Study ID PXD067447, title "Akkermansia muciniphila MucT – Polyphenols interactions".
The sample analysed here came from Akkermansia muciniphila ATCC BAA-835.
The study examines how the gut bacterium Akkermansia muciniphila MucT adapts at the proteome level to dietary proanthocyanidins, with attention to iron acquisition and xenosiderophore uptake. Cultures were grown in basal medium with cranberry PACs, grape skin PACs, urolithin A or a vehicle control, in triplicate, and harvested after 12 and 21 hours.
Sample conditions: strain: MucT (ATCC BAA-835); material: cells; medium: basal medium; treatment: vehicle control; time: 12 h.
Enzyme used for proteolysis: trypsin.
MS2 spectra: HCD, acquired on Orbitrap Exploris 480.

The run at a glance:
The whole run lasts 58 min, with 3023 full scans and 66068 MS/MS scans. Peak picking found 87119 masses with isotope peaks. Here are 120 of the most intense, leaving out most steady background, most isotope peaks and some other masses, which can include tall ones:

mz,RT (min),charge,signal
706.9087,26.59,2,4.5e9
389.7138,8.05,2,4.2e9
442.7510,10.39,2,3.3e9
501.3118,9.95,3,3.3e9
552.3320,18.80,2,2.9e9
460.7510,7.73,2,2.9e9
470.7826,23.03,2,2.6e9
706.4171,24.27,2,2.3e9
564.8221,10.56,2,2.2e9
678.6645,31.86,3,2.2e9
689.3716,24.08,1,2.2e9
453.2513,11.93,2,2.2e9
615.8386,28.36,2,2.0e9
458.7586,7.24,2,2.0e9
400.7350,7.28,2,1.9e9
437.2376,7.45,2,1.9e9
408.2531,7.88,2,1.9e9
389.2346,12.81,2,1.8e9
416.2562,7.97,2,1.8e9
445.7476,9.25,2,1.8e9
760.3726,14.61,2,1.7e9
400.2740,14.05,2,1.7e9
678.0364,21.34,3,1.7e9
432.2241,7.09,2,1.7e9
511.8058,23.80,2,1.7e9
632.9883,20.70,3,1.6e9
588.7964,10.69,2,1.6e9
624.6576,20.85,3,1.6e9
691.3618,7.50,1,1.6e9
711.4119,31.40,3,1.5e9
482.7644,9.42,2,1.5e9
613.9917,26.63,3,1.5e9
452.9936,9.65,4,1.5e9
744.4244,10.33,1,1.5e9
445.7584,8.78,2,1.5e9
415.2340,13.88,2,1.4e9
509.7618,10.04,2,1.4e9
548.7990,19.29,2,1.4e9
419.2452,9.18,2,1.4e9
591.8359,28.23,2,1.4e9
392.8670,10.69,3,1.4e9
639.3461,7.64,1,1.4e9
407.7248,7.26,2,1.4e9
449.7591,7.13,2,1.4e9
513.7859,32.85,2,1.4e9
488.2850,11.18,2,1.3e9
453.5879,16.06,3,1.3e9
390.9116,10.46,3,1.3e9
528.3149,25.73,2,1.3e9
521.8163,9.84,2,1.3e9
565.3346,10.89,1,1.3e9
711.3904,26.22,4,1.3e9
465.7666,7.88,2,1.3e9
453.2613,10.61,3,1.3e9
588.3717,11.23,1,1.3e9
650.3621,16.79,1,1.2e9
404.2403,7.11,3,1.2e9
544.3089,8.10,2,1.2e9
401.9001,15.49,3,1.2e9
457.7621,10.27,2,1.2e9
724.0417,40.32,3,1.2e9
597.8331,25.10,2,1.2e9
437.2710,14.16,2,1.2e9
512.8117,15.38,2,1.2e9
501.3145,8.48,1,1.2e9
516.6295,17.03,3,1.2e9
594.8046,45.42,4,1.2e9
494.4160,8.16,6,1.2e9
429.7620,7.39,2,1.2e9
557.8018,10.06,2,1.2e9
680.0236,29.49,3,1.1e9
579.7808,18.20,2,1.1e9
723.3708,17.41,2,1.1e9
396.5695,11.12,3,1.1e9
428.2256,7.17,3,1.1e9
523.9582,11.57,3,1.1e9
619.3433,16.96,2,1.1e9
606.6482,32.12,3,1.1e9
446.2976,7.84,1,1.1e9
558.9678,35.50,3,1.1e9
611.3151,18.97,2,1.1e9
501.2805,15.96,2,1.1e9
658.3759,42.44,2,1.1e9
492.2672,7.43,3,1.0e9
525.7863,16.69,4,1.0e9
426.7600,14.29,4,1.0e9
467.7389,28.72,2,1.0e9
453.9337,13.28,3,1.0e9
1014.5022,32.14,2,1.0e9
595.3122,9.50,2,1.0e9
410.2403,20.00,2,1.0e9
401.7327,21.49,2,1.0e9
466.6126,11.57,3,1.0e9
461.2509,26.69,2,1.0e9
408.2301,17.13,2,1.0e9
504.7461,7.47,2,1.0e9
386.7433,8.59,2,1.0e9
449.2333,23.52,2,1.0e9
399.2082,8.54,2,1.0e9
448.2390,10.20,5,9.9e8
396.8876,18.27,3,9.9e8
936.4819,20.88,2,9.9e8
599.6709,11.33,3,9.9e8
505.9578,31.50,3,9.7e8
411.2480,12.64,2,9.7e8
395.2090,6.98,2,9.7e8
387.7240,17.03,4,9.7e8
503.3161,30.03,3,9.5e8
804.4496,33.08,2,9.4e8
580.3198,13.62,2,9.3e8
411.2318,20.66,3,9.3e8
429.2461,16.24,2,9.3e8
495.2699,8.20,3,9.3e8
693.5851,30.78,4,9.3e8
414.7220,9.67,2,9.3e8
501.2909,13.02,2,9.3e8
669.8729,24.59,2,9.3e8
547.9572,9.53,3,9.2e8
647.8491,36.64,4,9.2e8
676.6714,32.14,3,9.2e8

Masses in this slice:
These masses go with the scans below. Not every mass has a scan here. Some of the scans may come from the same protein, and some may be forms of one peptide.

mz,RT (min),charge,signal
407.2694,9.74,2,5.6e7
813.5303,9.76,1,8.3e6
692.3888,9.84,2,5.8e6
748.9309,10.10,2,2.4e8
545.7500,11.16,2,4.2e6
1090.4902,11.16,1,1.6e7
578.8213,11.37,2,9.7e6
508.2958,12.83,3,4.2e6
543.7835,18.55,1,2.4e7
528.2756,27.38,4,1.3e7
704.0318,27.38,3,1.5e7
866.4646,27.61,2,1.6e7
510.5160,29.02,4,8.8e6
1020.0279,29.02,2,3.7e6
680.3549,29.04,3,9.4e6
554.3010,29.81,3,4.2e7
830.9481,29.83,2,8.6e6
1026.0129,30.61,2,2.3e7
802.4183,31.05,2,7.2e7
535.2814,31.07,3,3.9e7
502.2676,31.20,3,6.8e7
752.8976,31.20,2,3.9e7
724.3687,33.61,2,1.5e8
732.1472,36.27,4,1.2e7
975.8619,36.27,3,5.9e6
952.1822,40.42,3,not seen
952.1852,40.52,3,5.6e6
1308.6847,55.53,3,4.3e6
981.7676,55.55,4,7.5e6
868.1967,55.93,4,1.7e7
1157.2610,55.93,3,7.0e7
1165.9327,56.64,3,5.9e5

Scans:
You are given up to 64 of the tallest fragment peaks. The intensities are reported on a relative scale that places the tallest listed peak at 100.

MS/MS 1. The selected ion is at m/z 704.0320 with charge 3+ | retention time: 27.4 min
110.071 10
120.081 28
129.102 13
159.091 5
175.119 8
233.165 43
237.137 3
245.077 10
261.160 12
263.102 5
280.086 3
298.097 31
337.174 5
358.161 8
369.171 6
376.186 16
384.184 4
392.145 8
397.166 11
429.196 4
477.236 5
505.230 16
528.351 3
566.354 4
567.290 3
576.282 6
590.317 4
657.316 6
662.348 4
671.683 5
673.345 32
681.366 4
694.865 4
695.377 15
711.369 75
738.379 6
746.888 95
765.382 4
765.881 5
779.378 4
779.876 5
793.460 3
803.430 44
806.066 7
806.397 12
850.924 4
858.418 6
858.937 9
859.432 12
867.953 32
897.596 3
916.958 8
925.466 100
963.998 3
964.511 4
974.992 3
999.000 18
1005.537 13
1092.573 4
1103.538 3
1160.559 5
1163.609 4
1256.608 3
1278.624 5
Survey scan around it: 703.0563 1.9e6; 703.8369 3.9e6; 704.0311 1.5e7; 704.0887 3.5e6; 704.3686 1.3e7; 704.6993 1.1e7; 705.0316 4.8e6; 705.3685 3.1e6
Proposed peptides:
1. LFDEIAPLC[Propionamide]AERKGGYTR (less likely, 35%)
2. something else (more likely than not, 65%)
Protein: Large ribosomal subunit protein bL17 (rplQ, B2UL54), if the peptide is right
Marked peaks:
175.119,y(1)
681.366,y(6)
711.369,y(12)(2+)
746.888,y(13)(2+)
803.430,y(14)(2+)
867.953,y(15)(2+)
925.466,y(16)(2+)
999.000,y(17)(2+)
261.160,b(2)
376.186,b(3)
505.230,b(4)
738.379,y(13)-17(2+)
859.432,y(15)-17(2+)
916.958,y(16)-17(2+)
233.165,a(2)
477.236,a(4)
245.077,internal DE
263.102,internal FD
358.161,internal DEI
392.145,internal FDE
429.196,internal DEIA
120.081,immonium F

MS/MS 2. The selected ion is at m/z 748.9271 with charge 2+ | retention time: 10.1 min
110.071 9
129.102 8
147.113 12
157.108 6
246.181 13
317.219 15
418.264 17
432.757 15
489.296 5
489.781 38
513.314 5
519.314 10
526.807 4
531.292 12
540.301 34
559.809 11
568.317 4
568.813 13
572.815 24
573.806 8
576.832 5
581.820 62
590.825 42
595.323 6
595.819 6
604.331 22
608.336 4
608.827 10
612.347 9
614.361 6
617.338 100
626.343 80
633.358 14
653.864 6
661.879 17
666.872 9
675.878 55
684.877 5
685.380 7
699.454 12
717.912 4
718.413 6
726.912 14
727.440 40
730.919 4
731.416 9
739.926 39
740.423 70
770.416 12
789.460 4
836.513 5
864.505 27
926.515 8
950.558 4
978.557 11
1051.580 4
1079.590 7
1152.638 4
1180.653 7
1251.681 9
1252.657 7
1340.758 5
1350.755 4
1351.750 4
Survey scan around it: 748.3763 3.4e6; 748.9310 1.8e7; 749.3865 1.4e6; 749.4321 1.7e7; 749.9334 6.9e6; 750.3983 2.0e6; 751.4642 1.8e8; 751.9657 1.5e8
Proposed peptides:
1. RLATATIHNTTAVK (highly likely, 90%)
Protein: Large ribosomal subunit protein bL17 (rplQ, B2UL54)
Marked peaks:
147.113,y(1)
246.181,y(2)
317.219,y(3)
418.264,y(4)
519.314,y(5)
633.358,y(6)
770.416,y(7)
1340.758,y(13)
513.314,b(5)
614.361,b(6)
727.440,b(7)
864.505,b(8)
432.757,b(8)(2+)
978.557,b(9)
489.781,b(9)(2+)
1079.590,b(10)
540.301,b(10)(2+)
1180.653,b(11)
590.825,b(11)(2+)
1251.681,b(12)
626.343,b(12)(2+)
1350.755,b(13)
675.878,b(13)(2+)
129.102,y(1)-18
661.879,y(13)-18(2+)
531.292,b(10)-18(2+)
581.820,b(11)-18(2+)
617.338,b(12)-18(2+)
666.872,b(13)-18(2+)
699.454,a(7)
836.513,a(8)
950.558,a(9)
739.926,p-18(2+)
740.423,p-17(2+)
110.071,immonium H
1351.750,b(13) isotope

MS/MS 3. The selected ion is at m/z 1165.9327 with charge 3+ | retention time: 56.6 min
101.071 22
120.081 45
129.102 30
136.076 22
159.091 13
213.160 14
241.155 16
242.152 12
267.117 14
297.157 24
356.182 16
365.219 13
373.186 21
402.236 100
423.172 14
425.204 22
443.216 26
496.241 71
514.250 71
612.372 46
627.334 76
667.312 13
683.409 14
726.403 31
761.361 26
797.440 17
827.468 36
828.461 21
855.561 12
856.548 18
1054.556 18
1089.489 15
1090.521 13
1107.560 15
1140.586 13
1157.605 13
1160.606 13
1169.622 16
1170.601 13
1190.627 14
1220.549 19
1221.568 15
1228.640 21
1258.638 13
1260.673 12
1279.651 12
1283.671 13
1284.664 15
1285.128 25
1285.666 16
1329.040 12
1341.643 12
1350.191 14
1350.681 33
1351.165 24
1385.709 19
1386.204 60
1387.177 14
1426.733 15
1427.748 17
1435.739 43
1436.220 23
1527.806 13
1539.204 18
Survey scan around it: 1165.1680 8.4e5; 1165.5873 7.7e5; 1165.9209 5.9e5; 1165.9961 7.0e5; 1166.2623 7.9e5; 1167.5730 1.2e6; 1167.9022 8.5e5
Proposed peptides:
1. [Delta:H(2)C(2)]-LTDSALVAMIEIIDLPREAAEKEEAPATTEATA (about even, 40%)
2. something else (about even, 60%)
Protein: Large ribosomal subunit protein bL17 (rplQ, B2UL54), if the peptide is right
Marked peaks:
761.361,y(8)
1284.664,y(24)(2+)
1350.191,y(25)(2+)
1385.709,y(26)(2+)
241.155,b(2)
356.182,b(3)
443.216,b(4)
514.250,b(5)
627.334,b(6)
726.403,b(7)
797.440,b(8)
1170.601,b(11)
1283.671,b(12)
1341.643,y(25)-17(2+)
1426.733,y(27)-17(2+)
425.204,b(4)-18
496.241,b(5)-18
213.160,a(2)
1386.204,y(26)(2+) isotope

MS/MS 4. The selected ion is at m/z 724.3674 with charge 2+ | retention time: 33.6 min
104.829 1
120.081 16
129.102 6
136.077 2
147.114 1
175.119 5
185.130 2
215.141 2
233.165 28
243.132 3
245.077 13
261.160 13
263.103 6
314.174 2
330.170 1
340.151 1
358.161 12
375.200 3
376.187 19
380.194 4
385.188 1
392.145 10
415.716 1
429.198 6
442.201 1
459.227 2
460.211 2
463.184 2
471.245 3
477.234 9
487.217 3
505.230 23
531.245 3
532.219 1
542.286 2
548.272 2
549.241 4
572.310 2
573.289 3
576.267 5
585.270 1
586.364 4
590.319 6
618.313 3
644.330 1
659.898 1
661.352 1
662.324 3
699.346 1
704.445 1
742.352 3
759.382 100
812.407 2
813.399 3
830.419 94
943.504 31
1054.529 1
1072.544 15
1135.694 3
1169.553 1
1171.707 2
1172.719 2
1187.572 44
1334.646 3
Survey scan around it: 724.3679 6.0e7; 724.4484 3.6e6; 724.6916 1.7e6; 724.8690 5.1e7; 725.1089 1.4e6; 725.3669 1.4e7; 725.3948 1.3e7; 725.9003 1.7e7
Proposed peptides:
1. LFDEIAPLC[Propionamide]AER (more likely than not, 75%)
2. something else (less likely, 25%)
Protein: Large ribosomal subunit protein bL17 (rplQ, B2UL54), if the peptide is right
Marked peaks:
175.119,y(1)
375.200,y(3)
549.241,y(4)
662.324,y(5)
759.382,y(6)
380.194,y(6)(2+)
830.419,y(7)
415.716,y(7)(2+)
943.504,y(8)
1072.544,y(9)
1187.572,y(10)
1334.646,y(11)
261.160,b(2)
376.187,b(3)
505.230,b(4)
618.313,b(5)
532.219,y(4)-17
742.352,y(6)-17
812.407,y(7)-18
813.399,y(7)-17
1054.529,y(9)-18
1169.553,y(10)-18
487.217,b(4)-18
233.165,a(2)
477.234,a(4)
590.319,a(5)
185.130,internal IA
215.141,internal EI-28
243.132,internal EI
245.077,internal DE
263.103,internal FD
314.174,internal EIA
340.151,internal DEI-18
358.161,internal DEI
385.188,internal PLC[Propionamide]
392.145,internal FDE
429.198,internal DEIA
585.270,internal PLC[Propionamide]AE
120.081,immonium F

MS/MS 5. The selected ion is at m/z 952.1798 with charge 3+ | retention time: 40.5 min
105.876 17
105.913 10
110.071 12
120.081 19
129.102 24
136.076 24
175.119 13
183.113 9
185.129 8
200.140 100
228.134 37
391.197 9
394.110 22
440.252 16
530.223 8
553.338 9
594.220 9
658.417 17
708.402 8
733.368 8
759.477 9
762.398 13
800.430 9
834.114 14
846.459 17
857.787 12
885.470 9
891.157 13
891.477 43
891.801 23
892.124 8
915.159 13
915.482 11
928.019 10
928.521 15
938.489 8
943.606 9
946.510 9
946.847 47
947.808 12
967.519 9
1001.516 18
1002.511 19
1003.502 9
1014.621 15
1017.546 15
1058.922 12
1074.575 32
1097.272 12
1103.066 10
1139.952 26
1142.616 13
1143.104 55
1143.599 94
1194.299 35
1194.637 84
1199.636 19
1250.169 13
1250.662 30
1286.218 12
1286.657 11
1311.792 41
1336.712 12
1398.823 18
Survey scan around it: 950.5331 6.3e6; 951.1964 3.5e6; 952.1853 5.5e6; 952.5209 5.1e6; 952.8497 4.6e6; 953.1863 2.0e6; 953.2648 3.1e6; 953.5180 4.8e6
Proposed peptides:
1. LATATIHNTTAVKRLFDEIAPLCAER (about even, 60%)
2. something else (about even, 40%)
Protein: Large ribosomal subunit protein bL17 (rplQ, B2UL54), if the peptide is right
Marked peaks:
175.119,y(1)
1001.516,y(9)
1142.616,y(20)(2+)
185.129,b(2)
708.402,b(7)
1194.637,b(12)
440.252,b(5)-18
553.338,b(6)-18
946.510,p-17(3+)
110.071,immonium H
120.081,immonium F
1002.511,y(9) isotope

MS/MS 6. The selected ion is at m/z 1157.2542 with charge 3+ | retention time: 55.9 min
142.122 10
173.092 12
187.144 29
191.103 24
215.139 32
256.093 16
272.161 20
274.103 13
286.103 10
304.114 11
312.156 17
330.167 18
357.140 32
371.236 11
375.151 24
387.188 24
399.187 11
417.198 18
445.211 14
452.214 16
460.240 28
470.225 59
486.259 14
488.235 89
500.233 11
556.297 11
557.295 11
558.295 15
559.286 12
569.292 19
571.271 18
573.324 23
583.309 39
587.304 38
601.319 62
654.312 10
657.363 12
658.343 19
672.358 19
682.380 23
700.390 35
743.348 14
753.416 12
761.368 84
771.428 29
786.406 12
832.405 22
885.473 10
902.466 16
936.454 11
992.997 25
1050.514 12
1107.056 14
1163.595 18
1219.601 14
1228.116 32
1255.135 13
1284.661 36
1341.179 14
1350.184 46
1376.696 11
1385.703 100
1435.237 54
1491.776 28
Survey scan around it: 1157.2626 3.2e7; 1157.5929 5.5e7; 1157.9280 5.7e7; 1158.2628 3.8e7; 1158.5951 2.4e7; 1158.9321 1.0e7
Proposed peptides:
1. LTDSALVAMIEIIDLPREAAEKEEAPATTEATA (highly likely, 90%)
Protein: Large ribosomal subunit protein bL17 (rplQ, B2UL54)
Marked peaks:
191.103,y(2)
761.368,y(8)
832.405,y(9)
936.454,y(18)(2+)
992.997,y(19)(2+)
1050.514,y(20)(2+)
1107.056,y(21)(2+)
1163.595,y(22)(2+)
1228.116,y(23)(2+)
1284.661,y(24)(2+)
1350.184,y(25)(2+)
1385.703,y(26)(2+)
1435.237,y(27)(2+)
1491.776,y(28)(2+)
215.139,b(2)
330.167,b(3)
417.198,b(4)
488.235,b(5)
601.319,b(6)
700.390,b(7)
771.428,b(8)
902.466,b(9)
173.092,y(2)-18
1219.601,y(23)-17(2+)
1341.179,y(25)-18(2+)
1376.696,y(26)-18(2+)
312.156,b(3)-18
399.187,b(4)-18
470.225,b(5)-18
583.309,b(6)-18
682.380,b(7)-18
753.416,b(8)-18
187.144,a(2)
460.240,a(5)
573.324,a(6)
256.093,internal DSA-18
272.161,internal SAL
274.103,internal DSA
286.103,internal TDS-18
304.114,internal TDS
375.151,internal TDSA
387.188,internal EKE
445.211,internal AMIE
500.233,internal PATTE
571.271,internal PATTEA

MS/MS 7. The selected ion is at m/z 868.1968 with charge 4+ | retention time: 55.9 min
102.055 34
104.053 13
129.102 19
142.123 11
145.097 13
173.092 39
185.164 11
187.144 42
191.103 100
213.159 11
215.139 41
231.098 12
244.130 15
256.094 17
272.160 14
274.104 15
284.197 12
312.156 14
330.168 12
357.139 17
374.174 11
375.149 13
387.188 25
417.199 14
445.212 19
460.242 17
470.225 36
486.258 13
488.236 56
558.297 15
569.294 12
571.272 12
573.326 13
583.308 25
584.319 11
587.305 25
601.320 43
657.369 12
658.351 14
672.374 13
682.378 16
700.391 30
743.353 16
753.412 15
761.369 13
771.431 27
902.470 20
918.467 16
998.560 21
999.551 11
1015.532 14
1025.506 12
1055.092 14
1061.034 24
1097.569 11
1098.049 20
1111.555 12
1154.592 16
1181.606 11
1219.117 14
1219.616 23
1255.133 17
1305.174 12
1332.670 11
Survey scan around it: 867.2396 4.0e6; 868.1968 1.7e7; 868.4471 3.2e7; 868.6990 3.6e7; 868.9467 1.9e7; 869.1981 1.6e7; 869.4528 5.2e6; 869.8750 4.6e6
The same neutral mass as scan 6, in a different charge state and at about the same time. Recurring here: that scan's b(4), b(5), b(6), b(7), b(8), b(9), y(2) and y(8).
Proposed peptides:
1. LTDSALVAMIEIIDLPREAAEKEEAPATTEATA (highly likely, 90%)
Protein: Large ribosomal subunit protein bL17 (rplQ, B2UL54)
Marked peaks:
191.103,y(2)
761.369,y(8)
215.139,b(2)
330.168,b(3)
417.199,b(4)
488.236,b(5)
601.320,b(6)
700.391,b(7)
771.431,b(8)
902.470,b(9)
173.092,y(2)-18
244.130,y(3)-18
743.353,y(8)-18
1098.049,y(21)-18(2+)
1154.592,y(22)-18(2+)
1219.117,y(23)-18(2+)
312.156,b(3)-18
470.225,b(5)-18
583.308,b(6)-18
682.378,b(7)-18
753.412,b(8)-18
187.144,a(2)
460.242,a(5)
573.326,a(6)
185.164,internal LV-28
213.159,internal LV
231.098,internal TE
256.094,internal DSA-18
272.160,internal SAL
274.104,internal DSA
284.197,internal ALV
374.174,internal MIE
375.149,internal TDSA
387.188,internal EKE
445.212,internal AMIE
571.272,internal PATTEA
102.055,immonium E
104.053,immonium M
1219.616,y(23)-18(2+) isotope

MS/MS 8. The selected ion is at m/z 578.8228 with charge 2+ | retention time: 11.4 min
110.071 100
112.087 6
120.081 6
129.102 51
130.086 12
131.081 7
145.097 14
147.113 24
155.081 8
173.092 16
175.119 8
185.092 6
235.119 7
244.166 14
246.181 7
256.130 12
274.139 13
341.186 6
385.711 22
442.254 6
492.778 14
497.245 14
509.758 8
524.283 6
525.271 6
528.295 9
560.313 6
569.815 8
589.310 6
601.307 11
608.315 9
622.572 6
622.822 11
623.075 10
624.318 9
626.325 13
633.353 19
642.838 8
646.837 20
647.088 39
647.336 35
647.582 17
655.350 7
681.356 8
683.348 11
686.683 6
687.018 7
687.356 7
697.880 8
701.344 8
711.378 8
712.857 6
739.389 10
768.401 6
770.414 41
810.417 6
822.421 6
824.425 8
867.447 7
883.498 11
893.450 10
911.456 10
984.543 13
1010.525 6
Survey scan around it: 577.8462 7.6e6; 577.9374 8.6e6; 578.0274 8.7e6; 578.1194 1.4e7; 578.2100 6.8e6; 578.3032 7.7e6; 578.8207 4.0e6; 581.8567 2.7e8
Relative to scan 2, the neutral mass is about 340.21 Da lighter. Recurring here: scan 2's y(1), y(2), y(6) and y(7). Moved by the same mass: that scan's b(8) to 524.283 (b(5) here), b(12) to 911.456 (b(9) here), b(13) to 1010.525 (b(10) here).
Proposed peptides:
1. TATIHNTTAVK (almost certain, 99%)
Protein: Large ribosomal subunit protein bL17 (rplQ, B2UL54)
Marked peaks:
147.113,y(1)
246.181,y(2)
633.353,y(6)
770.414,y(7)
385.711,y(7)(2+)
883.498,y(8)
442.254,y(8)(2+)
984.543,y(9)
492.778,y(9)(2+)
528.295,y(10)(2+)
173.092,b(2)
274.139,b(3)
524.283,b(5)
911.456,b(9)
1010.525,b(10)
129.102,y(1)-18
130.086,y(1)-17
155.081,b(2)-18
256.130,b(3)-18
893.450,b(9)-18
145.097,a(2)
569.815,p-18(2+)
110.071,immonium H

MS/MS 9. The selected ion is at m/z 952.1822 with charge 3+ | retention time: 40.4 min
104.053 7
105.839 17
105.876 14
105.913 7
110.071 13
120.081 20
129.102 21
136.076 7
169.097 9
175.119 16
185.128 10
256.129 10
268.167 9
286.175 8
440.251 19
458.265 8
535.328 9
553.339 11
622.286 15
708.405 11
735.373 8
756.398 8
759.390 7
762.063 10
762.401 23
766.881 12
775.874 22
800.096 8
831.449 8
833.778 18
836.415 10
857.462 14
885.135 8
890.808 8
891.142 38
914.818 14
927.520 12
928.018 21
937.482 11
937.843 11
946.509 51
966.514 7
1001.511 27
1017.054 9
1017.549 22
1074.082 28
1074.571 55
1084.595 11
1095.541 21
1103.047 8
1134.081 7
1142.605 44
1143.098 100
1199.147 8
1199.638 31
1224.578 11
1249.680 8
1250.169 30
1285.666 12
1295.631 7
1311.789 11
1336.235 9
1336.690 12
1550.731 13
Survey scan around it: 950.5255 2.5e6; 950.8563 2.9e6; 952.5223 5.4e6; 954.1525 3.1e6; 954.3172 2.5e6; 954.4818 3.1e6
Proposed peptides:
1. LATATIHNTTAVKRLFDEIAPLCAER (highly likely, 90%)
Protein: Large ribosomal subunit protein bL17 (rplQ, B2UL54)
Marked peaks:
175.119,y(1)
759.390,y(7)
1001.511,y(9)
966.514,y(17)(2+)
1017.054,y(18)(2+)
1074.082,y(19)(2+)
1142.605,y(20)(2+)
1199.147,y(21)(2+)
1249.680,y(22)(2+)
890.808,y(24)(3+)
185.128,b(2)
286.175,b(3)
458.265,b(5)
708.405,b(7)
927.520,b(17)(2+)
1134.081,y(20)-17(2+)
268.167,b(3)-18
440.251,b(5)-18
553.339,b(6)-18
946.509,p-17(3+)
110.071,immonium H
120.081,immonium F
928.018,b(17)(2+) isotope
1143.098,y(20)(2+) isotope

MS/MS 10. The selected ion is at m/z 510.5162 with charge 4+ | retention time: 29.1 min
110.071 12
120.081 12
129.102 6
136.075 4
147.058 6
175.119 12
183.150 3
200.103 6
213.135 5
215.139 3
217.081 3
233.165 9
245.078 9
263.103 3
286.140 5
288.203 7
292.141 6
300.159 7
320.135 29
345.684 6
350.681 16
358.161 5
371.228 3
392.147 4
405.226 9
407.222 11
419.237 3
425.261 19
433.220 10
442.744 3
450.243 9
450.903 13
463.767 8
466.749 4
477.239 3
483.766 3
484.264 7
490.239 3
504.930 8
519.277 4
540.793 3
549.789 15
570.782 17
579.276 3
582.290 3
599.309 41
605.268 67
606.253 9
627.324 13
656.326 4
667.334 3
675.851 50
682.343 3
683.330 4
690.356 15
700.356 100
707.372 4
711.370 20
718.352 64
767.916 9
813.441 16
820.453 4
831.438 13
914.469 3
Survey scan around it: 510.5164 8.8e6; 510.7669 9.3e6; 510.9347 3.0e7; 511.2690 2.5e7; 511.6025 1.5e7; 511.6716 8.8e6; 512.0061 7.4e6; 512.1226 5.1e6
Proposed peptides:
1. LFDEIAPLCAERKGGYTR (almost certain, 99%)
Protein: Large ribosomal subunit protein bL17 (rplQ, B2UL54)
Marked peaks:
175.119,y(1)
419.237,y(7)(2+)
519.277,y(9)(2+)
570.782,y(10)(2+)
627.324,y(11)(2+)
675.851,y(12)(2+)
450.903,y(12)(3+)
711.370,y(13)(2+)
767.916,y(14)(2+)
667.334,y(12)-17(2+)
233.165,a(2)
358.161,internal DEI
392.147,internal FDE
120.081,immonium F
136.075,immonium Y

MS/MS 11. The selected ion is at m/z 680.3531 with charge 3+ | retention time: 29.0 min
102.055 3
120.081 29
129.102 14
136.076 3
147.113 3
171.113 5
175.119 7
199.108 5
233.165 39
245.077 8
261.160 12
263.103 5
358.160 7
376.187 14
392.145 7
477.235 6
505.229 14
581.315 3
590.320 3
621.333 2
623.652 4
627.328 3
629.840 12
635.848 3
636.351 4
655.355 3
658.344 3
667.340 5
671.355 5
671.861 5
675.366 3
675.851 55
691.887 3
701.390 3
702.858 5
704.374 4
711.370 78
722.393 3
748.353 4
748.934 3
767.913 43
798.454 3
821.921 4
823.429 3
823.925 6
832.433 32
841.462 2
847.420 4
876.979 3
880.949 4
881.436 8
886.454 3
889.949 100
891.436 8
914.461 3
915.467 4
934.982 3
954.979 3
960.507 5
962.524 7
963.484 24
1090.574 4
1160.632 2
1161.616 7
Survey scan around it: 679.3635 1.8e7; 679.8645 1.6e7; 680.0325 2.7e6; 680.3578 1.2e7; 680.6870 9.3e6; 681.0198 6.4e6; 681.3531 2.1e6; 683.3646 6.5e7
The same neutral mass as scan 10, at another charge and at about the same time. Recurring here: scan 10's y(1), y(11)(2+), y(12)(2+), y(13)(2+) and y(14)(2+).
Proposed peptides:
1. LFDEIAPLCAERKGGYTR (highly likely, 90%)
Protein: Large ribosomal subunit protein bL17 (rplQ, B2UL54)
Marked peaks:
175.119,y(1)
627.328,y(11)(2+)
675.851,y(12)(2+)
711.370,y(13)(2+)
767.913,y(14)(2+)
832.433,y(15)(2+)
889.949,y(16)(2+)
963.484,y(17)(2+)
261.160,b(2)
376.187,b(3)
505.229,b(4)
667.340,y(12)-17(2+)
702.858,y(13)-17(2+)
823.429,y(15)-18(2+)
823.925,y(15)-17(2+)
880.949,y(16)-18(2+)
881.436,y(16)-17(2+)
233.165,a(2)
477.235,a(4)
245.077,internal DE
263.103,internal FD
358.160,internal DEI
392.145,internal FDE
102.055,immonium E
120.081,immonium F
136.076,immonium Y

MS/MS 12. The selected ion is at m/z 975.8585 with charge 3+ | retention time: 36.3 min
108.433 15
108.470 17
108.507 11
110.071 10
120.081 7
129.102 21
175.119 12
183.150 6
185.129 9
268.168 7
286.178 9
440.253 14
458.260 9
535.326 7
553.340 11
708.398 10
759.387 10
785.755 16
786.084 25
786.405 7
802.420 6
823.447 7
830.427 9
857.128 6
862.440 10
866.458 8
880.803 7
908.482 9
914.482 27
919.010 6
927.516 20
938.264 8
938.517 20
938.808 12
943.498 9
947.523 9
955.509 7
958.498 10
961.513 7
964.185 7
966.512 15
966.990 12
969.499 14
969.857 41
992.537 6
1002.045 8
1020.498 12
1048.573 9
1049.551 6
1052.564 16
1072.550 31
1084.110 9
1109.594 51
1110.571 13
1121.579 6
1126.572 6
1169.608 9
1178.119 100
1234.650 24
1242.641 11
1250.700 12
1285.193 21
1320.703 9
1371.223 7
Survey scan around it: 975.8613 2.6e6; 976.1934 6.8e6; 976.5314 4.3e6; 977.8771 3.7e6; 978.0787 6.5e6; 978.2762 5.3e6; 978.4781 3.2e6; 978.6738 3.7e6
Relative to scan 9, this peptide measures about 71.03 Da heavier. Recurring here: scan 9's b(2), b(3), b(5), b(7), b(17)(2+) and y(1). Shifted by that mass, divided by the ion's charge: scan 9's y(7) to 830.427, y(9) to 1072.550, y(17)(2+) to 1002.045, y(18)(2+) to 1052.564, y(19)(2+) to 1109.594.
Proposed peptides:
1. LATATIHNTTAVKRLFDEIAPLC[Propionamide]AER (more likely than not, 70%)
2. something else (less likely, 30%)
Protein: Large ribosomal subunit protein bL17 (rplQ, B2UL54), if the peptide is right
Marked peaks:
175.119,y(1)
759.387,y(6)
830.427,y(7)
943.498,y(8)
1072.550,y(9)
802.420,y(13)(2+)
866.458,y(14)(2+)
1002.045,y(17)(2+)
1052.564,y(18)(2+)
1109.594,y(19)(2+)
1178.119,y(20)(2+)
1234.650,y(21)(2+)
1285.193,y(22)(2+)
1320.703,y(23)(2+)
880.803,y(23)(3+)
1371.223,y(24)(2+)
914.482,y(24)(3+)
185.129,b(2)
286.178,b(3)
458.260,b(5)
708.398,b(7)
927.516,b(17)(2+)
1048.573,b(19)(2+)
1084.110,b(20)(2+)
1169.608,y(20)-17(2+)
268.168,b(3)-18
440.253,b(5)-18
553.340,b(6)-18
919.010,b(17)-17(2+)
969.857,p-18(3+)
110.071,immonium H
120.081,immonium F

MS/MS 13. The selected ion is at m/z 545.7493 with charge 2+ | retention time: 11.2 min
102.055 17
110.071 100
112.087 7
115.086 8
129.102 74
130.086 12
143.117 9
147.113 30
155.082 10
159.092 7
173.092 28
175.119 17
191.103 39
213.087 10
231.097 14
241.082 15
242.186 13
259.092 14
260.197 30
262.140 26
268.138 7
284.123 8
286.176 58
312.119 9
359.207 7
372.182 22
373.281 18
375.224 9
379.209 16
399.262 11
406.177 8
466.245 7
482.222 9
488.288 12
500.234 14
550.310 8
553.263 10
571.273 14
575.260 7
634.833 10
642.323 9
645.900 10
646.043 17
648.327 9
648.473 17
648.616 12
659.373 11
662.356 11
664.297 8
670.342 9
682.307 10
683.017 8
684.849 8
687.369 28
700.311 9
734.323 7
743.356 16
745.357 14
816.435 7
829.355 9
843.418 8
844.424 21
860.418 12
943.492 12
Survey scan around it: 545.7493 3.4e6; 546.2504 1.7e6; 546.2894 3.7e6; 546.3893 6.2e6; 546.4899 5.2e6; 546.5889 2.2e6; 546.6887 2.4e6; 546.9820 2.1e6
Proposed peptides:
1. EEAPATTEATA (highly likely, 90%)
Protein: Large ribosomal subunit protein bL17 (rplQ, B2UL54)
Marked peaks:
191.103,y(2)
262.140,y(3)
259.092,b(2)
700.311,b(7)
829.355,b(8)
173.092,y(2)-18
575.260,y(6)-18
743.356,y(8)-18
241.082,b(2)-18
312.119,b(3)-18
682.307,b(7)-18
102.055,a(1)
231.097,a(2)
500.234,internal PATTE
571.273,internal PATTEA

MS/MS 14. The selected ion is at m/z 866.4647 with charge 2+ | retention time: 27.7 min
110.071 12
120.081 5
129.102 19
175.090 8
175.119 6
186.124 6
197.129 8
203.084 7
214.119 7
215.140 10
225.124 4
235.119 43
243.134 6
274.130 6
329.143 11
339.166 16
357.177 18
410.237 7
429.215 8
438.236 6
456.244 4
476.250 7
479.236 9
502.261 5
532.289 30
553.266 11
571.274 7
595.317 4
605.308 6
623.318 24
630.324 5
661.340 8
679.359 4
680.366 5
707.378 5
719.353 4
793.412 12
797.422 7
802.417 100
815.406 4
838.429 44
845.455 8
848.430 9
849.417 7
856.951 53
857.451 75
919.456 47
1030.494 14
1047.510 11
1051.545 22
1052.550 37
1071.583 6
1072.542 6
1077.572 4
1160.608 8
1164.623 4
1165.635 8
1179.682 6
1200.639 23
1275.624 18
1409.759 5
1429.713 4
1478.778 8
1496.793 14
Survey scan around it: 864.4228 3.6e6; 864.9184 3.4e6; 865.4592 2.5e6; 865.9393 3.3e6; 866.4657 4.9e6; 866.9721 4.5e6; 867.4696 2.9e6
Proposed peptides:
1. RLFDEIAPLC[Propionamide]AERK (less likely, 35%)
2. something else (more likely than not, 65%)
Protein: Large ribosomal subunit protein bL17 (rplQ, B2UL54), if the peptide is right
Marked peaks:
1200.639,y(10)
532.289,b(4)
845.455,b(7)
1429.713,b(12)
793.412,b(13)(2+)
129.102,y(1)-18
857.451,p-18(2+)
120.081,immonium F

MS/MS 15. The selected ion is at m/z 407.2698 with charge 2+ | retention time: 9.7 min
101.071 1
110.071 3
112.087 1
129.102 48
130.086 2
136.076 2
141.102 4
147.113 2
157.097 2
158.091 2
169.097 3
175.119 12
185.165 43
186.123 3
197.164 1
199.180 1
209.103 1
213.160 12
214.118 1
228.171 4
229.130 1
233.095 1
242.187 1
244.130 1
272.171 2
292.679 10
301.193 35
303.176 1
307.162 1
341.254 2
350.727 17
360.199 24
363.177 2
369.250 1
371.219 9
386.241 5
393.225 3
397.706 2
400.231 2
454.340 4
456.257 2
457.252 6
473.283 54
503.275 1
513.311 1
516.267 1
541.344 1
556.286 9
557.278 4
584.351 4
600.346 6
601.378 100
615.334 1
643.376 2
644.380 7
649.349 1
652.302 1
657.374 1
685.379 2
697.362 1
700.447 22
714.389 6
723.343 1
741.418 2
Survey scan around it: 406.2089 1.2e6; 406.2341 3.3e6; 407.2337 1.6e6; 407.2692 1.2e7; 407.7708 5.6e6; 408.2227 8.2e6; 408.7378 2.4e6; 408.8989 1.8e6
Proposed peptides:
1. IVKLGQR (almost certain, 99%)
Protein: Large ribosomal subunit protein bL17 (rplQ, B2UL54)
Marked peaks:
175.119,y(1)
303.176,y(2)
360.199,y(3)
473.283,y(4)
601.378,y(5)
301.193,y(5)(2+)
700.447,y(6)
350.727,y(6)(2+)
213.160,b(2)
341.254,b(3)
454.340,b(4)
158.091,y(1)-17
456.257,y(4)-17
584.351,y(5)-17
292.679,y(5)-17(2+)
185.165,a(2)
228.171,internal VK
242.187,internal KL
101.071,immonium Q
112.087,immonium R-17

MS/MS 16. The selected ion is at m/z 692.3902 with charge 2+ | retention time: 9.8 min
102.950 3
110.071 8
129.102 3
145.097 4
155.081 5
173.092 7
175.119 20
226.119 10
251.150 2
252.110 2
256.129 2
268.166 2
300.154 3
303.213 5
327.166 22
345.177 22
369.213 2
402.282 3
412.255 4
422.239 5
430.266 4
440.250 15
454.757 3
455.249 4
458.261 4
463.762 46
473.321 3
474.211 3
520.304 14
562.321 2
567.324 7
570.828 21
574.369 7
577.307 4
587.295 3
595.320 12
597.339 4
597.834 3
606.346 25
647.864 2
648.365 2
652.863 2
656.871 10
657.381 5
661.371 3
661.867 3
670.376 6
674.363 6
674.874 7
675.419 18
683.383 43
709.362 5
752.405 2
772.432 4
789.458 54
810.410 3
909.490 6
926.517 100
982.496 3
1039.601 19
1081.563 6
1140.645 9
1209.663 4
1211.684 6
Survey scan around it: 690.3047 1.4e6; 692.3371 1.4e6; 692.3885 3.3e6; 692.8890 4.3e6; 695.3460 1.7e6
Compared with scan 8, the neutral mass is about 227.13 Da heavier. Shifted by that mass, divided by the ion's charge: that scan's y(2) to 473.321 (y(4) here), y(9) to 1211.684 (y(11) here), y(9)(2+) to 606.346 (y(11)(2+) here).
Proposed peptides:
1. ATATIHNTTAVKR (almost certain, 99%)
Protein: Large ribosomal subunit protein bL17 (rplQ, B2UL54)
Marked peaks:
175.119,y(1)
303.213,y(2)
402.282,y(3)
473.321,y(4)
574.369,y(5)
675.419,y(6)
789.458,y(7)
926.517,y(8)
463.762,y(8)(2+)
1039.601,y(9)
520.304,y(9)(2+)
1140.645,y(10)
570.828,y(10)(2+)
1211.684,y(11)
606.346,y(11)(2+)
656.871,y(12)(2+)
173.092,b(2)
345.177,b(4)
458.261,b(5)
595.320,b(6)
709.362,b(7)
810.410,b(8)
982.496,b(10)
1081.563,b(11)
1209.663,b(12)
772.432,y(7)-17
909.490,y(8)-17
454.757,y(8)-18(2+)
455.249,y(8)-17(2+)
597.339,y(11)-18(2+)
597.834,y(11)-17(2+)
647.864,y(12)-18(2+)
155.081,b(2)-18
226.119,b(3)-18
327.166,b(4)-18
440.250,b(5)-18
577.307,b(6)-18
145.097,a(2)
430.266,a(5)
567.324,a(6)
683.383,p-18(2+)
251.150,internal IH
252.110,internal HN
110.071,immonium H
648.365,y(12)-18(2+) isotope

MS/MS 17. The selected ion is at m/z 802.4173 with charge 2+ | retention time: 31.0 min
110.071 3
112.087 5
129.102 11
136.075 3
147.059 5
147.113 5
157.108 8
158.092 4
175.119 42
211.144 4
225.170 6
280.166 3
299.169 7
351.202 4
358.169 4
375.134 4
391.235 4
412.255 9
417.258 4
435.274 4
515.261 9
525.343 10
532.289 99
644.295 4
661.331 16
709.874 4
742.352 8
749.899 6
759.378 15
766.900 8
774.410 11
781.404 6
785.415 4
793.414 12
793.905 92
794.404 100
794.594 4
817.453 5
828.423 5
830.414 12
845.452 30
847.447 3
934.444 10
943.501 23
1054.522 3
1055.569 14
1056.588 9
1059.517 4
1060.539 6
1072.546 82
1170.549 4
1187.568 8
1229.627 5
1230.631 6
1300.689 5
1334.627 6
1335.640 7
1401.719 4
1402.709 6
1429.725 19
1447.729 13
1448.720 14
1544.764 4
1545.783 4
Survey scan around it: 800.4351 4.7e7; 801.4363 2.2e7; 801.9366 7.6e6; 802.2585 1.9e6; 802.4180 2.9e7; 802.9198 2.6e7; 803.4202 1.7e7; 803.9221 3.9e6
Proposed peptides:
1. RLFDEIAPLC[Propionamide]AER (highly likely, 90%)
Protein: Large ribosomal subunit protein bL17 (rplQ, B2UL54)
Marked peaks:
175.119,y(1)
759.378,y(6)
830.414,y(7)
943.501,y(8)
1072.546,y(9)
1187.568,y(10)
1334.627,y(11)
1447.729,y(12)
417.258,b(3)
532.289,b(4)
661.331,b(5)
774.410,b(6)
845.452,b(7)
1055.569,b(9)
1229.627,b(10)
1300.689,b(11)
1429.725,b(12)
157.108,y(1)-18
158.092,y(1)-17
358.169,y(3)-17
742.352,y(6)-17
1054.522,y(9)-18
1170.549,y(10)-17
515.261,b(4)-17
644.295,b(5)-17
828.423,b(7)-17
817.453,a(7)
1401.719,a(12)
793.414,p-18(2+)
793.905,p-17(2+)
211.144,internal PL
375.134,internal C[Propionamide]AE
112.087,immonium R-17
794.404,p-17(2+) isotope
1230.631,b(10) isotope
1335.640,y(11) isotope
1448.720,y(12) isotope

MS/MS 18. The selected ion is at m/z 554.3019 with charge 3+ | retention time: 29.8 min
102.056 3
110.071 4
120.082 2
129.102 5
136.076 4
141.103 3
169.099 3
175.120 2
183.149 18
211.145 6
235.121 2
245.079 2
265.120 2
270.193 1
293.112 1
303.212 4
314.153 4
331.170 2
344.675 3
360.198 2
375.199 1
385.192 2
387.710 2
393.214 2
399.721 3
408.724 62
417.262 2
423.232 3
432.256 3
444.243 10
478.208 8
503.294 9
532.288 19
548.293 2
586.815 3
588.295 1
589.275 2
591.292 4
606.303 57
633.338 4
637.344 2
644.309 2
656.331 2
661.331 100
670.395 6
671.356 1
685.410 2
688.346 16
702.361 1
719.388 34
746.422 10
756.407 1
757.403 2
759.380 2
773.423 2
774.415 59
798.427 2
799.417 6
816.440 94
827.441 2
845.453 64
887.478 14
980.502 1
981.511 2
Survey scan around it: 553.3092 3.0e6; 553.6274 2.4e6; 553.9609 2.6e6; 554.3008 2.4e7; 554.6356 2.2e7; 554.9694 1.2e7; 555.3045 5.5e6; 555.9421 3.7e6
Relative to scan 17, the neutral mass is about 57.06 Da heavier. Shared peaks include scan 17's b(3), b(4), b(5), b(6) and b(7). Shifted by that mass: that scan's y(6) to 816.440 (y(7) here), y(7) to 887.478 (y(8) here).
Proposed peptides:
1. RLFDEIAPLCAERK (almost certain, 99%)
Protein: Large ribosomal subunit protein bL17 (rplQ, B2UL54)
Marked peaks:
303.212,y(2)
432.256,y(3)
503.294,y(4)
606.303,y(5)
719.388,y(6)
360.198,y(6)(2+)
816.440,y(7)
408.724,y(7)(2+)
887.478,y(8)
444.243,y(8)(2+)
270.193,b(2)
417.262,b(3)
532.288,b(4)
661.331,b(5)
331.170,b(5)(2+)
774.415,b(6)
387.710,b(6)(2+)
845.453,b(7)
423.232,b(7)(2+)
129.102,y(1)-18
588.295,y(5)-18
589.275,y(5)-17
702.361,y(6)-17
798.427,y(7)-18
799.417,y(7)-17
399.721,y(7)-18(2+)
644.309,b(5)-17
756.407,b(6)-18
827.441,b(7)-18
633.338,a(5)
746.422,a(6)
548.293,p-18(3+)
141.103,internal AP-28
169.099,internal AP
183.149,internal PL-28
211.145,internal PL
245.079,internal DE
314.153,internal PLC
385.192,internal APLC
102.056,immonium E
120.082,immonium F

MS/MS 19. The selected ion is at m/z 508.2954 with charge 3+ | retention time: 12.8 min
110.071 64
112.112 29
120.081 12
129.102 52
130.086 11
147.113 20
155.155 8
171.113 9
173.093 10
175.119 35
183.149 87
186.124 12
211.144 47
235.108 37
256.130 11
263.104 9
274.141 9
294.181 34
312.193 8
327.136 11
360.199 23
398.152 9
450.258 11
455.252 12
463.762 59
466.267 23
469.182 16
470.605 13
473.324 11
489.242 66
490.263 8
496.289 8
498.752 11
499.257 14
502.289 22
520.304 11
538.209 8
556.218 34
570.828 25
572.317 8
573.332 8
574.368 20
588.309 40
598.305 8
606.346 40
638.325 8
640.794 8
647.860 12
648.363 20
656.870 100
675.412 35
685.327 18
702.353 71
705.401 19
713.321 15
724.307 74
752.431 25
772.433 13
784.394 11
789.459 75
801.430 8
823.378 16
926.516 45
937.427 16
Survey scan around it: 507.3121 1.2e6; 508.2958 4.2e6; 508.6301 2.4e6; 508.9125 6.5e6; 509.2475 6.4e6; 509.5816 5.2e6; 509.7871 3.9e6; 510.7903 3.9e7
Proposed peptides:
1. [Delta:H(2)C(2)]-LATATIHNTTAVKR (about even, 45%)
2. something else (about even, 55%)
Protein: Large ribosomal subunit protein bL17 (rplQ, B2UL54), if the peptide is right
Marked peaks:
175.119,y(1)
473.324,y(4)
574.368,y(5)
675.412,y(6)
789.459,y(7)
926.516,y(8)
463.762,y(8)(2+)
520.304,y(9)(2+)
570.828,y(10)(2+)
606.346,y(11)(2+)
656.870,y(12)(2+)
211.144,b(2)
312.193,b(3)
772.433,y(7)-17
455.252,y(8)-17(2+)
647.860,y(12)-18(2+)
648.363,y(12)-17(2+)
294.181,b(3)-18
466.267,b(5)-18
112.112,a(1)
183.149,a(2)
502.289,p-18(3+)
171.113,internal AV
173.093,internal AT
256.130,internal TAT-18
274.141,internal TAT
110.071,immonium H

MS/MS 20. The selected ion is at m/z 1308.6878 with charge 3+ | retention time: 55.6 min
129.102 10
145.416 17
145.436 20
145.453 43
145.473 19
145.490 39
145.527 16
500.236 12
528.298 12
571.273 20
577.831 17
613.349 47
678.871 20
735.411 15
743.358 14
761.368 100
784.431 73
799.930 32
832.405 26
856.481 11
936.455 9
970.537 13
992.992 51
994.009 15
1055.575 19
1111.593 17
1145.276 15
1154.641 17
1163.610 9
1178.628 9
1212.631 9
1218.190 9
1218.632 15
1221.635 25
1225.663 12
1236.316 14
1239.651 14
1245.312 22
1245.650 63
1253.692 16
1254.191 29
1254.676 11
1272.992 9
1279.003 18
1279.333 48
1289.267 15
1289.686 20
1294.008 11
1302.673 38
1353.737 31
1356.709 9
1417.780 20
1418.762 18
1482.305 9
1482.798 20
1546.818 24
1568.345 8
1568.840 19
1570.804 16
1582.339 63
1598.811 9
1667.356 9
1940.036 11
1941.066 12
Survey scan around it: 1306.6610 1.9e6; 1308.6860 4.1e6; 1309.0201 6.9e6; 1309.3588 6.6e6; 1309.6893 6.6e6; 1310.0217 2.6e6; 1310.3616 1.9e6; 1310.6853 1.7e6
Relative to scan 6, the neutral mass is about 454.30 Da heavier. Shared peaks include scan 6's y(8), y(9), y(18)(2+), y(19)(2+) and y(22)(2+).
Proposed peptides:
1. LGQRLTDSALVAMIEIIDLPREAAEKEEAPATTEATA (highly likely, 90%)
Protein: Large ribosomal subunit protein bL17 (rplQ, B2UL54)
Marked peaks:
761.368,y(8)
832.405,y(9)
936.455,y(18)(2+)
992.992,y(19)(2+)
1163.610,y(22)(2+)
1570.804,y(30)(2+)
784.431,b(7)
1055.575,b(10)
528.298,b(10)(2+)
1154.641,b(11)
577.831,b(11)(2+)
613.349,b(12)(2+)
1356.709,b(13)
678.871,b(13)(2+)
735.411,b(14)(2+)
799.930,b(15)(2+)
856.481,b(16)(2+)
1940.036,b(18)
970.537,b(18)(2+)
1218.190,b(22)(2+)
1253.692,b(23)(2+)
1353.737,b(25)(2+)
1417.780,b(26)(2+)
1482.305,b(27)(2+)
1546.818,b(28)(2+)
1582.339,b(29)(2+)
743.358,y(8)-18
1302.673,p-18(3+)
500.236,internal PATTE
571.273,internal PATTEA
1254.191,b(23)(2+) isotope
1482.798,b(27)(2+) isotope

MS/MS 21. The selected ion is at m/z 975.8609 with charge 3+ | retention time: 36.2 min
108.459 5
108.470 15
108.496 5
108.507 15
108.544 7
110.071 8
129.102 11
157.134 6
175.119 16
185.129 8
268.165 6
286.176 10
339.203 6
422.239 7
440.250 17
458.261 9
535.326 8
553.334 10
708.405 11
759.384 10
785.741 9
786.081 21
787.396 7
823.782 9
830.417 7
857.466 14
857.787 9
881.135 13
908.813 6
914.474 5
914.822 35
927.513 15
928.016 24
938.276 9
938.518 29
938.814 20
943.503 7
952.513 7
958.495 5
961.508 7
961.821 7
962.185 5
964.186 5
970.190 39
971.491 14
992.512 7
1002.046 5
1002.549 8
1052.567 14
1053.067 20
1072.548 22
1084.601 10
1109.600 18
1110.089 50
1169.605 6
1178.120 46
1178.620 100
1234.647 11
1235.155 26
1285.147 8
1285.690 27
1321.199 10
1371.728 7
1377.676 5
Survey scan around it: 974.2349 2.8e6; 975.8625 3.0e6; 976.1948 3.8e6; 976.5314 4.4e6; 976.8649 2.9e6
Proposed peptides:
1. LATATIHNTTAVKRLFDEIAPLC[Propionamide]AER (less likely, 35%)
2. something else (more likely than not, 65%)
Protein: Large ribosomal subunit protein bL17 (rplQ, B2UL54), if the peptide is right
Marked peaks:
175.119,y(1)
759.384,y(6)
830.417,y(7)
943.503,y(8)
1072.548,y(9)
1002.046,y(17)(2+)
1052.567,y(18)(2+)
1109.600,y(19)(2+)
1178.120,y(20)(2+)
1234.647,y(21)(2+)
185.129,b(2)
286.176,b(3)
458.261,b(5)
708.405,b(7)
927.513,b(17)(2+)
857.466,y(14)-18(2+)
1169.605,y(20)-17(2+)
268.165,b(3)-18
339.203,b(4)-18
440.250,b(5)-18
553.334,b(6)-18
157.134,a(2)
970.190,p-17(3+)
110.071,immonium H
928.016,b(17)(2+) isotope
1002.549,y(17)(2+) isotope
1053.067,y(18)(2+) isotope
1178.620,y(20)(2+) isotope
1235.155,y(21)(2+) isotope

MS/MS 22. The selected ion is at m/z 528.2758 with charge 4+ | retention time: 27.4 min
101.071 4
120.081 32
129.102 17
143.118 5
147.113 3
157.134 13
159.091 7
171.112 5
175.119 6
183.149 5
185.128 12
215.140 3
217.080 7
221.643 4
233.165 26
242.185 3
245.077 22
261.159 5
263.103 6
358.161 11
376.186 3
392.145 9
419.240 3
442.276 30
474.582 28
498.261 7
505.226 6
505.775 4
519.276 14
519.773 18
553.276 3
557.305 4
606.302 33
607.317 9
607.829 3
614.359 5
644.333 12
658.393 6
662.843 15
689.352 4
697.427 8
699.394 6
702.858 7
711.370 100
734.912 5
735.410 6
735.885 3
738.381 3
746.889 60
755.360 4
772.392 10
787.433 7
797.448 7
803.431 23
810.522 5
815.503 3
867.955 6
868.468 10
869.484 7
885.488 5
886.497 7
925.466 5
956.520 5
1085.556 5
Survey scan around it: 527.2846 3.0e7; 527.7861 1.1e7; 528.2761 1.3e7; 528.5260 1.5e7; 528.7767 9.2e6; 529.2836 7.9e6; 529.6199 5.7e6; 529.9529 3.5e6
Compared with scan 11, this peptide measures about 71.04 Da heavier. Shared peaks include scan 11's b(2), b(3), b(4) and y(1). Moved by the same mass, divided by the ion's charge: that scan's y(11)(2+) to 662.843, y(12)(2+) to 711.370, y(13)(2+) to 746.889, y(14)(2+) to 803.431, y(15)(2+) to 867.955.
Proposed peptides:
1. LFDEIAPLC[Propionamide]AERKGGYTR (more likely than not, 75%)
2. something else (less likely, 25%)
Protein: Large ribosomal subunit protein bL17 (rplQ, B2UL54), if the peptide is right
Marked peaks:
175.119,y(1)
553.276,y(5)
419.240,y(7)(2+)
519.276,y(9)(2+)
606.302,y(10)(2+)
662.843,y(11)(2+)
711.370,y(12)(2+)
474.582,y(12)(3+)
746.889,y(13)(2+)
498.261,y(13)(3+)
803.431,y(14)(2+)
867.955,y(15)(2+)
925.466,y(16)(2+)
261.159,b(2)
376.186,b(3)
505.226,b(4)
689.352,b(6)
702.858,y(12)-17(2+)
738.381,y(13)-17(2+)
233.165,a(2)
157.134,internal IA-28
185.128,internal IA
245.077,internal DE
263.103,internal FD
358.161,internal DEI
392.145,internal FDE
120.081,immonium F

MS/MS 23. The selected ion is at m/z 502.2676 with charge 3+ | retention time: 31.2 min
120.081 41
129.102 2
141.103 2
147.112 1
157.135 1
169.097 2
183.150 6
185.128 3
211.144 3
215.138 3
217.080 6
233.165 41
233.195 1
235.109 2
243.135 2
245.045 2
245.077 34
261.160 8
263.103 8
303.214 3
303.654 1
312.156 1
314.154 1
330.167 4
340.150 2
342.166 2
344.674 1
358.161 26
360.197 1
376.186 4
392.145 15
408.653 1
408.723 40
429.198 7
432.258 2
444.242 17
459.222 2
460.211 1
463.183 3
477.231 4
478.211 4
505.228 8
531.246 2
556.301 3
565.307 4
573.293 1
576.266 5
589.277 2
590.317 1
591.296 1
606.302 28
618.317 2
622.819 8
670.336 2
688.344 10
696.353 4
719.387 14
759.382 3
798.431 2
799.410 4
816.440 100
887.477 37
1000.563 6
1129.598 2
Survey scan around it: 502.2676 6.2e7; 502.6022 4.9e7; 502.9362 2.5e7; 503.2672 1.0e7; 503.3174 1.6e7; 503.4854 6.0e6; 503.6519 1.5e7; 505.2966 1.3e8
Compared with scan 18, this peptide measures about 156.10 Da lighter. The peaks in common include that scan's y(3), y(5), y(6), y(6)(2+), y(7), y(7)(2+), y(8) and y(8)(2+). Shifted by that mass: that scan's b(3) to 261.160 (b(2) here), b(4) to 376.186 (b(3) here), b(5) to 505.228 (b(4) here), b(6) to 618.317 (b(5) here).
Proposed peptides:
1. LFDEIAPLCAERK (almost certain, 99%)
Protein: Large ribosomal subunit protein bL17 (rplQ, B2UL54)
Marked peaks:
147.112,y(1)
303.214,y(2)
432.258,y(3)
606.302,y(5)
303.654,y(5)(2+)
719.387,y(6)
360.197,y(6)(2+)
816.440,y(7)
408.723,y(7)(2+)
887.477,y(8)
444.242,y(8)(2+)
1000.563,y(9)
1129.598,y(10)
565.307,y(10)(2+)
622.819,y(11)(2+)
696.353,y(12)(2+)
261.160,b(2)
376.186,b(3)
505.228,b(4)
618.317,b(5)
129.102,y(1)-18
589.277,y(5)-17
798.431,y(7)-18
799.410,y(7)-17
556.301,y(10)-18(2+)
233.165,a(2)
477.231,a(4)
590.317,a(5)
141.103,internal AP-28
157.135,internal IA-28
169.097,internal AP
183.150,internal PL-28
185.128,internal IA
211.144,internal PL
215.138,internal EI-28
217.080,internal DE-28
235.109,internal FD-28
243.135,internal EI
245.077,internal DE
263.103,internal FD
314.154,internal PLC
340.150,internal DEI-18
358.161,internal DEI
392.145,internal FDE
429.198,internal DEIA
670.336,internal PLCAER
120.081,immonium F

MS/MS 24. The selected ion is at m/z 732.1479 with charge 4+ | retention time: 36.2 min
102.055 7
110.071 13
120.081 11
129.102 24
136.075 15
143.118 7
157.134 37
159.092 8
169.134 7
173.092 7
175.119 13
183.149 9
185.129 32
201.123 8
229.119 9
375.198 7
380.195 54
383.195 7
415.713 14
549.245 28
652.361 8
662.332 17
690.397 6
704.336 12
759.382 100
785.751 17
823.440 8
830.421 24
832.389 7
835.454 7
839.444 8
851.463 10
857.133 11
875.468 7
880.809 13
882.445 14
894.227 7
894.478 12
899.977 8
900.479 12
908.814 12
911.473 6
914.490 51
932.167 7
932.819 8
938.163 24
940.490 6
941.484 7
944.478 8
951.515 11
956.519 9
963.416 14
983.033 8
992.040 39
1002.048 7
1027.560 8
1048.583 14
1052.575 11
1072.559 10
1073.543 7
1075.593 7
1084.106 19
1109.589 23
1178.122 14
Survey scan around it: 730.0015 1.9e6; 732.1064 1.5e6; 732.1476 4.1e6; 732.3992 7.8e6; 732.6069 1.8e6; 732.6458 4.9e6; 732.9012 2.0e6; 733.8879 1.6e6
Compared with scan 9, this peptide measures about 71.04 Da heavier. Recurring here: scan 9's b(2) and y(1). Shifted by that mass, divided by the ion's charge: that scan's y(7) to 830.421, y(9) to 1072.559, y(17)(2+) to 1002.048, y(18)(2+) to 1052.575, y(19)(2+) to 1109.589.
Proposed peptides:
1. LATATIHNTTAVKRLFDEIAPLC[Propionamide]AER (more likely than not, 75%)
2. something else (less likely, 25%)
Protein: Large ribosomal subunit protein bL17 (rplQ, B2UL54), if the peptide is right
Marked peaks:
175.119,y(1)
375.198,y(3)
549.245,y(4)
662.332,y(5)
759.382,y(6)
380.195,y(6)(2+)
830.421,y(7)
415.713,y(7)(2+)
1072.559,y(9)
951.515,y(16)(2+)
1002.048,y(17)(2+)
1052.575,y(18)(2+)
1109.589,y(19)(2+)
1178.122,y(20)(2+)
785.751,y(20)(3+)
823.440,y(21)(3+)
857.133,y(22)(3+)
880.809,y(23)(3+)
914.490,y(24)(3+)
938.163,y(25)(3+)
185.129,b(2)
992.040,b(18)(2+)
1048.583,b(19)(2+)
1084.106,b(20)(2+)
690.397,b(7)-18
983.033,b(18)-18(2+)
1075.593,b(20)-17(2+)
157.134,a(2)
173.092,internal AT
102.055,immonium E
110.071,immonium H
120.081,immonium F

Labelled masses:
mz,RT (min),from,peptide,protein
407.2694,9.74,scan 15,IVKLGQR,rplQ
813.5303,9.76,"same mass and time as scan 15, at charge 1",IVKLGQR,rplQ
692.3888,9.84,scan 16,ATATIHNTTAVKR,rplQ
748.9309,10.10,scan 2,RLATATIHNTTAVK,rplQ
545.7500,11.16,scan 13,EEAPATTEATA,rplQ
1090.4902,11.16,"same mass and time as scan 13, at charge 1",EEAPATTEATA,rplQ
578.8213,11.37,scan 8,TATIHNTTAVK,rplQ
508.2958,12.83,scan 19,[Delta:H(2)C(2)]-LATATIHNTTAVKR (only a guess),"rplQ, if the peptide is right"
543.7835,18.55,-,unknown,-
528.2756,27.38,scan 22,LFDEIAPLC[Propionamide]AERKGGYTR (uncertain),"rplQ, if the peptide is right"
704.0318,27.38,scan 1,LFDEIAPLC[Propionamide]AERKGGYTR (only a guess),"rplQ, if the peptide is right"
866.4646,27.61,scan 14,RLFDEIAPLC[Propionamide]AERK (only a guess),"rplQ, if the peptide is right"
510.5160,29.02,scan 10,LFDEIAPLCAERKGGYTR,rplQ
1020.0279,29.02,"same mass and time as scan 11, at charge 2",LFDEIAPLCAERKGGYTR,rplQ
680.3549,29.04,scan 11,LFDEIAPLCAERKGGYTR,rplQ
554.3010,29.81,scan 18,RLFDEIAPLCAERK,rplQ
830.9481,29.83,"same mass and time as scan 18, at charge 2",RLFDEIAPLCAERK,rplQ
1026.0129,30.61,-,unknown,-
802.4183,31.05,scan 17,RLFDEIAPLC[Propionamide]AER,rplQ
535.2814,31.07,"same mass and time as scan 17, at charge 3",RLFDEIAPLC[Propionamide]AER,rplQ
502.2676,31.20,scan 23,LFDEIAPLCAERK,rplQ
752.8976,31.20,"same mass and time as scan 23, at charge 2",LFDEIAPLCAERK,rplQ
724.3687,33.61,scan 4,LFDEIAPLC[Propionamide]AER (uncertain),"rplQ, if the peptide is right"
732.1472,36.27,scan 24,LATATIHNTTAVKRLFDEIAPLC[Propionamide]AER (uncertain),"rplQ, if the peptide is right"
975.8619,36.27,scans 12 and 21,LATATIHNTTAVKRLFDEIAPLC[Propionamide]AER (uncertain),"rplQ, if the peptide is right"
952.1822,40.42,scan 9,LATATIHNTTAVKRLFDEIAPLCAER,rplQ
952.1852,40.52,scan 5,LATATIHNTTAVKRLFDEIAPLCAER (uncertain),"rplQ, if the peptide is right"
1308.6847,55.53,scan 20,LGQRLTDSALVAMIEIIDLPREAAEKEEAPATTEATA,rplQ
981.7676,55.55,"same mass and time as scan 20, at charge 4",LGQRLTDSALVAMIEIIDLPREAAEKEEAPATTEATA,rplQ
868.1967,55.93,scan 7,LTDSALVAMIEIIDLPREAAEKEEAPATTEATA,rplQ
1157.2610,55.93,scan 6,LTDSALVAMIEIIDLPREAAEKEEAPATTEATA,rplQ
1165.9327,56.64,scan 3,[Delta:H(2)C(2)]-LTDSALVAMIEIIDLPREAAEKEEAPATTEATA (only a guess),"rplQ, if the peptide is right"

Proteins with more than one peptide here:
- Scans 2, 6, 7, 8, 9, 10, 11, 13, 15, 16, 17, 18, 20 and 23: 12 peptides of Large ribosomal subunit protein bL17 (rplQ, B2UL54). These scans cover residues 64-136 of its 136 residues. Scans 1, 3, 4, 5, 12, 14, 19, 21, 22 and 24 may belong here too.